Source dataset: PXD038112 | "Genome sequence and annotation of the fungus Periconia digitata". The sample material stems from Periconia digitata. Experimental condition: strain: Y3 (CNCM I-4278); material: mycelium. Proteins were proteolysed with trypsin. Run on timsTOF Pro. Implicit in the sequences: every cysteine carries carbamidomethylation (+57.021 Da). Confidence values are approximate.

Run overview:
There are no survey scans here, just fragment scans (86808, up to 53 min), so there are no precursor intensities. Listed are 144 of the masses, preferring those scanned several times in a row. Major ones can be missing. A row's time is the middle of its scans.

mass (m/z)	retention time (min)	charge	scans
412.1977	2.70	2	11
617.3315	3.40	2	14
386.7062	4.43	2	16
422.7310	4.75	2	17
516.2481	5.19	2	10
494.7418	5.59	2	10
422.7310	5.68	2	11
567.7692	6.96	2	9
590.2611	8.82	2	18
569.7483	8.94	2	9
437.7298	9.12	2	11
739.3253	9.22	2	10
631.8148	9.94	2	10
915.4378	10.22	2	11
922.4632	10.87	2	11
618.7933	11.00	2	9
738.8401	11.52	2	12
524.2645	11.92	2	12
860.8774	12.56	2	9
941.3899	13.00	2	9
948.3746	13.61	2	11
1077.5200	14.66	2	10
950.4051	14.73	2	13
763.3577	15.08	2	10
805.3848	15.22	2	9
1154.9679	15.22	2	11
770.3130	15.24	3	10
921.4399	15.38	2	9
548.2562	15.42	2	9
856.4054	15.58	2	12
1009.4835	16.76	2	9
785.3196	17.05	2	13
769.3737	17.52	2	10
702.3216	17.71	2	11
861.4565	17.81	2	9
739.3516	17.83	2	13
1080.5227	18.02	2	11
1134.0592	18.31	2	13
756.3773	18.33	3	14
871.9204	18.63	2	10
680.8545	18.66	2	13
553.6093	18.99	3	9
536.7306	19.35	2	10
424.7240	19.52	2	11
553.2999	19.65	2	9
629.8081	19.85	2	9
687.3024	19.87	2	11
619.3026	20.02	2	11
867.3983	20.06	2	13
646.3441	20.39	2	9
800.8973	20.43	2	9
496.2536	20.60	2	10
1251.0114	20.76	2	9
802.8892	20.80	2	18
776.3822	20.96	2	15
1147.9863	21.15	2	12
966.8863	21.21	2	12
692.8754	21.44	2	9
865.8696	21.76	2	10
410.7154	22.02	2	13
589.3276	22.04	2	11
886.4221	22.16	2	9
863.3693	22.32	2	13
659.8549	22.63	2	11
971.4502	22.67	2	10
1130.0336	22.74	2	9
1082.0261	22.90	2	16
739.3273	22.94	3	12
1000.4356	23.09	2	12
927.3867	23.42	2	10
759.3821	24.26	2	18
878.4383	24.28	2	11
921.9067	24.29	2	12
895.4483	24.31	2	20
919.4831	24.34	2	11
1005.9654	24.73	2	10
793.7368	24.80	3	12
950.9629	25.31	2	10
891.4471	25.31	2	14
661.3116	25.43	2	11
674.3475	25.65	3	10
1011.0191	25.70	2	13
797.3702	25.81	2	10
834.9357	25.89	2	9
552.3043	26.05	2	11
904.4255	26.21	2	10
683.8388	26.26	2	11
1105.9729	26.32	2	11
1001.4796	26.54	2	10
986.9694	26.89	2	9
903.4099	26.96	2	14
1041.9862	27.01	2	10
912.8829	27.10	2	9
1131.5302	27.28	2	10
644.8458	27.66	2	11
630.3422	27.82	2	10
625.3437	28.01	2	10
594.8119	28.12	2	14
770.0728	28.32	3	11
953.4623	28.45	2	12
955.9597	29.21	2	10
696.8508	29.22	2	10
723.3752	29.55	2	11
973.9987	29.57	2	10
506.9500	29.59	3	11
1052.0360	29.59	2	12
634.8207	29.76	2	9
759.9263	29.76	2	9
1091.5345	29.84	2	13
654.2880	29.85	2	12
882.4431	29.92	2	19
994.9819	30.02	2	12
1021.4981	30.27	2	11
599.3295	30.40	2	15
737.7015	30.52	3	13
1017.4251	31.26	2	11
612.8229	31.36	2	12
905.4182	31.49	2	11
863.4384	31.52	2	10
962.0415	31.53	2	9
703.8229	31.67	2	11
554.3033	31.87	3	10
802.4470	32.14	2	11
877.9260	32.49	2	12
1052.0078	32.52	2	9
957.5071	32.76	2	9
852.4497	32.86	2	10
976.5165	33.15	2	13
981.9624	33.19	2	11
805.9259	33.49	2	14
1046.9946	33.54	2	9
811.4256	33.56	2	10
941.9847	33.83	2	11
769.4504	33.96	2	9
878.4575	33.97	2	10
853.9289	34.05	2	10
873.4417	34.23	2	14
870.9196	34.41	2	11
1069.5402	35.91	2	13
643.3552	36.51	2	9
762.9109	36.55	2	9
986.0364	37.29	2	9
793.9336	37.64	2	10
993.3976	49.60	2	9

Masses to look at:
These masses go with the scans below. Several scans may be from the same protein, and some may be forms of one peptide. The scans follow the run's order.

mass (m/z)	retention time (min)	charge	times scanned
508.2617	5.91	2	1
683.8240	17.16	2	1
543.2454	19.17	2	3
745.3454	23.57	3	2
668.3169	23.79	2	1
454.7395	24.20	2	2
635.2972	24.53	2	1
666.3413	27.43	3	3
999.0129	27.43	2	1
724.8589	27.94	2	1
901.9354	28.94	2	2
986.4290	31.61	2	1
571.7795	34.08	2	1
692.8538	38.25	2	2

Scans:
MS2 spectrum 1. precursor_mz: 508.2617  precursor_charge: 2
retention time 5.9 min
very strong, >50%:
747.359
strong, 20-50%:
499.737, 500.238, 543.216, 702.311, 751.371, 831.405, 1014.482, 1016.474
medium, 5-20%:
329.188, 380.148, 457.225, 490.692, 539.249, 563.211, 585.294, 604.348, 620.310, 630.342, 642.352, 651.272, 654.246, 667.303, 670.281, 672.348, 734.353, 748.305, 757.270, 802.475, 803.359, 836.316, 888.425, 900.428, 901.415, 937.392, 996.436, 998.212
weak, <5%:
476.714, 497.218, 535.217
Marked peaks: no ion series assigned
Match: unidentified

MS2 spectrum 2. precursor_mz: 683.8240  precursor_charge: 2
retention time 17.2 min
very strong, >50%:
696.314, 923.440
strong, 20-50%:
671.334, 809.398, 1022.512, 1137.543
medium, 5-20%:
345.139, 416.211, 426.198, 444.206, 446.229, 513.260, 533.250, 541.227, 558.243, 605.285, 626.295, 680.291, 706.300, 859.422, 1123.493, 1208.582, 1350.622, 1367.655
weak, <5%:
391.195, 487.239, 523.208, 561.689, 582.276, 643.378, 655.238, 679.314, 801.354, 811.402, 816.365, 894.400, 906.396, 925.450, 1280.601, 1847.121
Marked peaks:
446.23 → y4
533.25 → y5
696.31 → y6
809.40 → y7
923.44 → y8
1022.51 → y9
1137.54 → y10
1208.58 → y11
345.14 → b4
444.21 → b5
558.24 → b6
671.33 → b7
1123.49 → b11
426.20 → b5-H2O
541.23 → b6-NH3
416.21 → a5
391.20 → NIY internal
Match: SAADVNIYSSDPK
Confidence in the match: confident, 99%
From: Alkaline phosphatase (PDIGIT_LOCUS8056, A0A9W4UF01)

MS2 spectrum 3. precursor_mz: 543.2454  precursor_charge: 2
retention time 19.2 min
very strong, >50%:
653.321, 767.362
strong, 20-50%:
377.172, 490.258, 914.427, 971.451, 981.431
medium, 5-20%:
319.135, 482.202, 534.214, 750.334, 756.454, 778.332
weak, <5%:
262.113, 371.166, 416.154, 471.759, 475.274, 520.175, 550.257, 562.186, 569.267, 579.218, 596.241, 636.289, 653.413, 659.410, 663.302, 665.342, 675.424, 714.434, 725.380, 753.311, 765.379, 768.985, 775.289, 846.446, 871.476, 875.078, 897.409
Marked peaks:
377.17 → y3
490.26 → y4
653.32 → y5
767.36 → y6
914.43 → y7
971.45 → y8
319.14 → b3
596.24 → b5
636.29 → y5-NH3
750.33 → y6-NH3
897.41 → y7-NH3
416.15 → b4-NH3
579.22 → b5-NH3
482.20 → GFNY internal
Match: NGFNYISDR
Confidence in the match: confident, 99%
From: Alkaline phosphatase (PDIGIT_LOCUS8056, A0A9W4UF01)

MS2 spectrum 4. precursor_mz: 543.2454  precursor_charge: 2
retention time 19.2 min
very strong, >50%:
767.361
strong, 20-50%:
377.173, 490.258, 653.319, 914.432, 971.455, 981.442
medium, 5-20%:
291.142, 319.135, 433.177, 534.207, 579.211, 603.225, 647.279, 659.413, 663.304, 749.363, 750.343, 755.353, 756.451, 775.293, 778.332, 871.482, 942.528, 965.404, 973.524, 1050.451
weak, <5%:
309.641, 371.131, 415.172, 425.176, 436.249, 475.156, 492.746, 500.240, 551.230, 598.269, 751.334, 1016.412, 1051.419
Same precursor as scan 3 and at about the same time. The peaks in common include that scan's b3, y3, y4, y5, y6, y7 and y8.
Marked peaks:
377.17 → y3
490.26 → y4
653.32 → y5
767.36 → y6
914.43 → y7
971.46 → y8
319.14 → b3
433.18 → b4
749.36 → y6-H2O
750.34 → y6-NH3
415.17 → b4-H2O
579.21 → b5-NH3
778.33 → b7-H2O
291.14 → a3
425.18 → FNY internal
Match: NGFNYISDR
Confidence in the match: confident, 99%
From: Alkaline phosphatase (PDIGIT_LOCUS8056, A0A9W4UF01)

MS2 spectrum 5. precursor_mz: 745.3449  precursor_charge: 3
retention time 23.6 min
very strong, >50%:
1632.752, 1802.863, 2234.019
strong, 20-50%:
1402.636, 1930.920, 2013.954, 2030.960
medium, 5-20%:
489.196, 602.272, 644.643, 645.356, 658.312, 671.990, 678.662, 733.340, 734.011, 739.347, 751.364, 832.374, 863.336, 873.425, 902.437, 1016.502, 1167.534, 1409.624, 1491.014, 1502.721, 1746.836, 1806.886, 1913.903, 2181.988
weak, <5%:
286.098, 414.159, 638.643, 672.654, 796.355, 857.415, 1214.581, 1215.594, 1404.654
Marked peaks:
645.36 → y7
1214.58 → y12
658.31 → y13++
1402.64 → y14
751.36 → y15++
1632.75 → y16
873.43 → y17++
1802.86 → y18
1930.92 → y19
1016.50 → y20++
489.20 → b5
602.27 → b6
832.37 → b8
1913.90 → y19-NH3
2013.95 → y20-H2O
286.10 → b3-H2O
414.16 → b4-H2O
739.35 → precursor-H2O+++
2234.02 → precursor
1215.59 → y12 M+1
Match: DSTQGLMVSTSDHETGGLATAR
Confidence in the match: fairly confident, 90%
From: Alkaline phosphatase (PDIGIT_LOCUS8056, A0A9W4UF01)

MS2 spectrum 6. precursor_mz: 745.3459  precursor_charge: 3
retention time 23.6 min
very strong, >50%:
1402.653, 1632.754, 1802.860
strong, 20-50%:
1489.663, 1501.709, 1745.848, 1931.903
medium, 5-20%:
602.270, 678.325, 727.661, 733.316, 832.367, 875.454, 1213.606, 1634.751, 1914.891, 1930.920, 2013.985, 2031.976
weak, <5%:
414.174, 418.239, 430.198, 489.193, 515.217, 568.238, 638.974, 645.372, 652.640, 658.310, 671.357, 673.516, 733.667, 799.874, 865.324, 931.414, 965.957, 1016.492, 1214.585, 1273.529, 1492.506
Same precursor as scan 5 and at about the same time. Shared peaks include scan 5's b6, y12, y13++, y14, y16, y18, y19 and y20++.
Marked peaks:
418.24 → y4
645.37 → y7
875.45 → y9
1214.59 → y12
658.31 → y13++
1402.65 → y14
1501.71 → y15
1632.75 → y16
1745.85 → y17
1802.86 → y18
1930.92 → y19
965.96 → y19++
2031.98 → y20
1016.49 → y20++
489.19 → b5
602.27 → b6
733.32 → b7
2013.99 → y20-H2O
Match: DSTQGLMVSTSDHETGGLATAR
Confidence in the match: confident, 99%
From: Alkaline phosphatase (PDIGIT_LOCUS8056, A0A9W4UF01)

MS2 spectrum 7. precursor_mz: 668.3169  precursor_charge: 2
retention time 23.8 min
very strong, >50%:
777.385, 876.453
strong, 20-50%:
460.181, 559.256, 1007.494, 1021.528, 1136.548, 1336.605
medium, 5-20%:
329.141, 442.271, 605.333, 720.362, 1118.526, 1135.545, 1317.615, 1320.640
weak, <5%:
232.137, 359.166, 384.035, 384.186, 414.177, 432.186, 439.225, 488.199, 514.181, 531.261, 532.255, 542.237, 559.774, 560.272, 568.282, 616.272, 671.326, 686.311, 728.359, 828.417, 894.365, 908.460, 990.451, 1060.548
Marked peaks:
232.14 → y2
442.27 → y4
605.33 → y5
720.36 → y6
777.39 → y7
876.45 → y8
1007.49 → y9
1135.55 → y10
568.28 → y10++
329.14 → b3
460.18 → b4
559.26 → b5
616.27 → b6
894.37 → b8
990.45 → y9-NH3
1118.53 → y10-NH3
559.77 → y10-NH3++
542.24 → b5-NH3
432.19 → a4
Match: AEQMVGDYPLGR
Confidence in the match: confident, 99%
From: Alkaline phosphatase (PDIGIT_LOCUS8056, A0A9W4UF01)

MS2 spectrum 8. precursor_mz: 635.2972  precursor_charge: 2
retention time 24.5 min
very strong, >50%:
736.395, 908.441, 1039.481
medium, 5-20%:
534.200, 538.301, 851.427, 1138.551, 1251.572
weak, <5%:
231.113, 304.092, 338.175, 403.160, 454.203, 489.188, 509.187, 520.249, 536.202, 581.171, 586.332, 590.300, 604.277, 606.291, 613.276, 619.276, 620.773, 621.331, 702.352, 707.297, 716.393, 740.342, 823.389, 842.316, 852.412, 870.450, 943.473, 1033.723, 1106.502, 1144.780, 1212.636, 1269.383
Marked peaks:
338.18 → y2
538.30 → y4
736.40 → y6
851.43 → y7
908.44 → y8
1039.48 → y9
520.25 → y9++
1138.55 → y10
231.11 → b2
534.20 → b5
621.33 → y5-H2O
304.09 → MGD internal
403.16 → VMGD internal
Match: MVMGDPTTVYR
Confidence in the match: confident, 99%
From: Uncharacterized protein (PDIGIT_LOCUS5812, A0A9W4XTZ7)

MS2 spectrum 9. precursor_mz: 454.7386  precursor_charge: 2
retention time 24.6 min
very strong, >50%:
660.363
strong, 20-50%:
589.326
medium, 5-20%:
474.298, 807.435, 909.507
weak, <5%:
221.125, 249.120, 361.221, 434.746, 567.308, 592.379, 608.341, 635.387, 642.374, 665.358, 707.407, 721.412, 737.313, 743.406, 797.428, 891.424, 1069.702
Marked peaks:
361.22 → y3
474.30 → y4
589.33 → y5
660.36 → y6
807.44 → y7
249.12 → b2
221.13 → a2
Match: TFADLVSR
Confidence in the match: confident, 99%
From: Alkaline phosphatase (PDIGIT_LOCUS8056, A0A9W4UF01)

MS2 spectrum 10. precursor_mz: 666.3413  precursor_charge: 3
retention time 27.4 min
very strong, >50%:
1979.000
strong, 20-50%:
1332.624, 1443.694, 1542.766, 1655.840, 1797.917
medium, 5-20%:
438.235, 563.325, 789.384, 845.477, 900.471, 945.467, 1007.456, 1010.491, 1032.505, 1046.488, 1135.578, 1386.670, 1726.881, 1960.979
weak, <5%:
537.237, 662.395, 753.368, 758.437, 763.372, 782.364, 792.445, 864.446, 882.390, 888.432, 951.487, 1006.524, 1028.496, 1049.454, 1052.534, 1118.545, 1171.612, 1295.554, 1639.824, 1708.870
Marked peaks:
563.33 → y5
662.40 → y6
1006.52 → y9
1135.58 → y10
1386.67 → y12
1443.69 → y13
1542.77 → y14
1655.84 → y15
1726.88 → y16
1797.92 → y17
1118.55 → y10-NH3
763.37 → y14-NH3++
1708.87 → y16-H2O
438.24 → b5-NH3
Match: QAAALVGNHENTEVGAFLR
Confidence in the match: confident, 99%
From: Alkaline phosphatase (PDIGIT_LOCUS8056, A0A9W4UF01)

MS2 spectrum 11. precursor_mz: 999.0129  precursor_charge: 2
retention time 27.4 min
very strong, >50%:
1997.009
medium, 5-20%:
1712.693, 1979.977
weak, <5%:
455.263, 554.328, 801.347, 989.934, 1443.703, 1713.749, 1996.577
Marked peaks:
1443.70 → y13
455.26 → b5
554.33 → b6
1997.01 → precursor
Match: QAAALVGNHENTEVGAFLR
Confidence in the match: tentative, 60%
From: Alkaline phosphatase (PDIGIT_LOCUS8056, A0A9W4UF01), if the peptide is right

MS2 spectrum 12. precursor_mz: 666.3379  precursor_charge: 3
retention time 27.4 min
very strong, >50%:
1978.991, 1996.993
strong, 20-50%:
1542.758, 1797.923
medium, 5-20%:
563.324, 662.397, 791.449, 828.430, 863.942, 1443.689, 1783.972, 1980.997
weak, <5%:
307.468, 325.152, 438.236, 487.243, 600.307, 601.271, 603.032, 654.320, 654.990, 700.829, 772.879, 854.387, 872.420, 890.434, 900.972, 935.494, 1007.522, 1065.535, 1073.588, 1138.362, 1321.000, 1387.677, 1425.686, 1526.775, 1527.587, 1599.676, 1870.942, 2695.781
Same precursor as scan 10 and at about the same time. The peaks in common include that scan's y5, y6, y13, y14 and y17.
Marked peaks:
563.32 → y5
662.40 → y6
791.45 → y7
1443.69 → y13
1542.76 → y14
828.43 → y15++
863.94 → y16++
1797.92 → y17
1425.69 → y13-H2O
325.15 → b4-NH3
438.24 → b5-NH3
487.24 → b10-H2O++
772.88 → b16-H2O++
Match: QAAALVGNHENTEVGAFLR
Confidence in the match: fairly confident, 90%
From: Alkaline phosphatase (PDIGIT_LOCUS8056, A0A9W4UF01)

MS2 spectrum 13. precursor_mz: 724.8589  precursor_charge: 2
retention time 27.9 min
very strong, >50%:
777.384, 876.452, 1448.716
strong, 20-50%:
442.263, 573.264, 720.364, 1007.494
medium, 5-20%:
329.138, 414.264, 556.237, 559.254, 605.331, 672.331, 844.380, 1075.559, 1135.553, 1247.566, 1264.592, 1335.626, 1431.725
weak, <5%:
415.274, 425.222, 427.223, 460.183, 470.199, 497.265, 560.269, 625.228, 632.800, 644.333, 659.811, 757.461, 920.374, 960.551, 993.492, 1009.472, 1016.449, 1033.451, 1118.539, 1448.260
Compared with scan 7, this peptide measures about 113.08 Da heavier. The peaks in common include scan 7's y5, y6, y7, y8, y9 and y10. Moved by the same mass: that scan's b4 to 573.26 (b5 here), b5 to 672.33 (b6 here).
Marked peaks:
605.33 → y5
720.36 → y6
777.38 → y7
876.45 → y8
1007.49 → y9
1135.55 → y10
1264.59 → y11
632.80 → y11++
1335.63 → y12
573.26 → b5
672.33 → b6
844.38 → b8
1247.57 → y11-NH3
659.81 → y12-NH3++
556.24 → b5-NH3
1448.72 → precursor
460.18 → AEQM internal
Match: IAEQMVGDYPLGR
Confidence in the match: confident, 99%
From: Alkaline phosphatase (PDIGIT_LOCUS8056, A0A9W4UF01)

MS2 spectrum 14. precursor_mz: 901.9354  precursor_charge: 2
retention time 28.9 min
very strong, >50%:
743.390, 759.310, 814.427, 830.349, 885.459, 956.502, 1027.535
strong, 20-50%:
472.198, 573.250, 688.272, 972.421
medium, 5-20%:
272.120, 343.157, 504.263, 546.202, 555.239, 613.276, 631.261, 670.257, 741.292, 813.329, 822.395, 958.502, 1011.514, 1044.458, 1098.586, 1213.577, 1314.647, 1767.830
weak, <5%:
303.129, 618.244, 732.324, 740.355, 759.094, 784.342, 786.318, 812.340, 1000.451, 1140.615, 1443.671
Marked peaks: no ion series assigned
Match: no peptide assigned

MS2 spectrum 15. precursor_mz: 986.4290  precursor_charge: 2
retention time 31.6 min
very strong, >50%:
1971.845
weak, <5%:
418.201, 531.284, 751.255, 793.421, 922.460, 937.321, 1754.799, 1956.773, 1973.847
Marked peaks:
418.20 → y4
531.28 → y5
793.42 → y7
922.46 → y8
1754.80 → y16
751.26 → b7
937.32 → b9
1971.85 → precursor
Match: GCSTGCQDALEYVIGGER
Confidence in the match: fairly confident, 90%
From: Uncharacterized protein (PDIGIT_LOCUS5812, A0A9W4XTZ7)

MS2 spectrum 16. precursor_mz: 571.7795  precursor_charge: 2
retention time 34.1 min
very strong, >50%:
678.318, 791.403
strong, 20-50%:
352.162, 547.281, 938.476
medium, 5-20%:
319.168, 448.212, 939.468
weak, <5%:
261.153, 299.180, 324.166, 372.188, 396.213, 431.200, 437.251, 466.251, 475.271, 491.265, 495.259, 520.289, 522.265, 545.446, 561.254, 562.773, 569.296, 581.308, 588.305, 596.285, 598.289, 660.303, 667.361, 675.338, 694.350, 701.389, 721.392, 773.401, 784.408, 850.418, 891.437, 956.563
Marked peaks:
319.17 → y3
448.21 → y4
547.28 → y5
678.32 → y6
791.40 → y7
938.48 → y8
352.16 → b3
596.29 → b5
660.30 → y6-H2O
773.40 → y7-H2O
324.17 → a3
562.77 → precursor-H2O++
491.27 → FLMV internal
Match: GFFLMVEGSR
Confidence in the match: confident, 99%
From: Alkaline phosphatase (PDIGIT_LOCUS8056, A0A9W4UF01)

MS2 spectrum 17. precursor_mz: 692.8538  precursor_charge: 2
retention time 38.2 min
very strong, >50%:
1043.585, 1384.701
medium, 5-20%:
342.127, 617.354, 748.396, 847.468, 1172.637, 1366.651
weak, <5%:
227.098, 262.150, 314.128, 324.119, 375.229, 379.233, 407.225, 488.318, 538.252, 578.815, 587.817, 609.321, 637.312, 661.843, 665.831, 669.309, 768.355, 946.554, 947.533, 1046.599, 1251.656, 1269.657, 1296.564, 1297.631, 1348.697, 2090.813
Marked peaks:
262.15 → y2
375.23 → y3
488.32 → y4
617.35 → y5
748.40 → y6
847.47 → y7
946.55 → y8
1043.59 → y9
1172.64 → y10
1269.66 → y11
342.13 → b3
538.25 → b5
637.31 → b6
768.36 → b7
1251.66 → y11-H2O
324.12 → b3-H2O
314.13 → a3
609.32 → a6
1384.70 → precursor
Match: DPEPVVMELISR
Confidence in the match: confident, 99%
From: Uncharacterized protein (PDIGIT_LOCUS5812, A0A9W4XTZ7)

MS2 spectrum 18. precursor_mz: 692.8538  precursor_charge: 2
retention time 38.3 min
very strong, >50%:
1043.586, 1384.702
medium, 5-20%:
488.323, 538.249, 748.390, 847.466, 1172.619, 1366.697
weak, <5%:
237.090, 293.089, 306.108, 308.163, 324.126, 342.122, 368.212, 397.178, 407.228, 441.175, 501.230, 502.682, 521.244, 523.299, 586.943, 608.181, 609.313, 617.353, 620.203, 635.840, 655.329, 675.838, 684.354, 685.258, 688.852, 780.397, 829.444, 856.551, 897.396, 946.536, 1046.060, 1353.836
The same precursor as scan 17 and at about the same time. The peaks in common include scan 17's b5, y4, y5, y6, y7, y8, y9 and y10.
Marked peaks:
488.32 → y4
617.35 → y5
748.39 → y6
847.47 → y7
946.54 → y8
1043.59 → y9
1172.62 → y10
342.12 → b3
538.25 → b5
897.40 → b8
829.44 → y7-H2O
684.35 → precursor-NH3++
1384.70 → precursor
Match: DPEPVVMELISR
Confidence in the match: confident, 99%
From: Uncharacterized protein (PDIGIT_LOCUS5812, A0A9W4XTZ7)

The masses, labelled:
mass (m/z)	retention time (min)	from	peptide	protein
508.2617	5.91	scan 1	unknown	-
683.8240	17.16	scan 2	SAADVNIYSSDPK	Alkaline phosphatase (A0A9W4UF01)
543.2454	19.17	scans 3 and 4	NGFNYISDR	Alkaline phosphatase (A0A9W4UF01)
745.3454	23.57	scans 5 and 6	DSTQGLMVSTSDHETGGLATAR	Alkaline phosphatase (A0A9W4UF01)
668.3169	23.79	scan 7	AEQMVGDYPLGR	Alkaline phosphatase (A0A9W4UF01)
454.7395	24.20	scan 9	TFADLVSR	Alkaline phosphatase (A0A9W4UF01)
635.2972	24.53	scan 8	MVMGDPTTVYR	Uncharacterized protein (A0A9W4XTZ7)
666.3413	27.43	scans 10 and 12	QAAALVGNHENTEVGAFLR	Alkaline phosphatase (A0A9W4UF01)
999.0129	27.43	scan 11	QAAALVGNHENTEVGAFLR (uncertain)	Alkaline phosphatase (A0A9W4UF01), if the peptide is right
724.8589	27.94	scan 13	IAEQMVGDYPLGR	Alkaline phosphatase (A0A9W4UF01)
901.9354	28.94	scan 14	unknown	-
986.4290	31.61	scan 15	GCSTGCQDALEYVIGGER	Uncharacterized protein (A0A9W4XTZ7)
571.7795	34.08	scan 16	GFFLMVEGSR	Alkaline phosphatase (A0A9W4UF01)
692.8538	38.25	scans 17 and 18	DPEPVVMELISR	Uncharacterized protein (A0A9W4XTZ7)

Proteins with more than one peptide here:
- Scans 2, 3, 4, 5, 6, 7, 9, 10, 12, 13 and 16: 8 peptides of Alkaline phosphatase (PDIGIT_LOCUS8056, A0A9W4UF01). These scans cover residues 211-223, 259-267, 329-338, 372-393, 471-478 and 490-521 of its 592 residues. Scan 11 may belong here too.
- Scans 8, 15, 17 and 18: 3 peptides of Uncharacterized protein (PDIGIT_LOCUS5812, A0A9W4XTZ7). These scans cover residues 177-194, 265-275 and 364-375 of its 386 residues.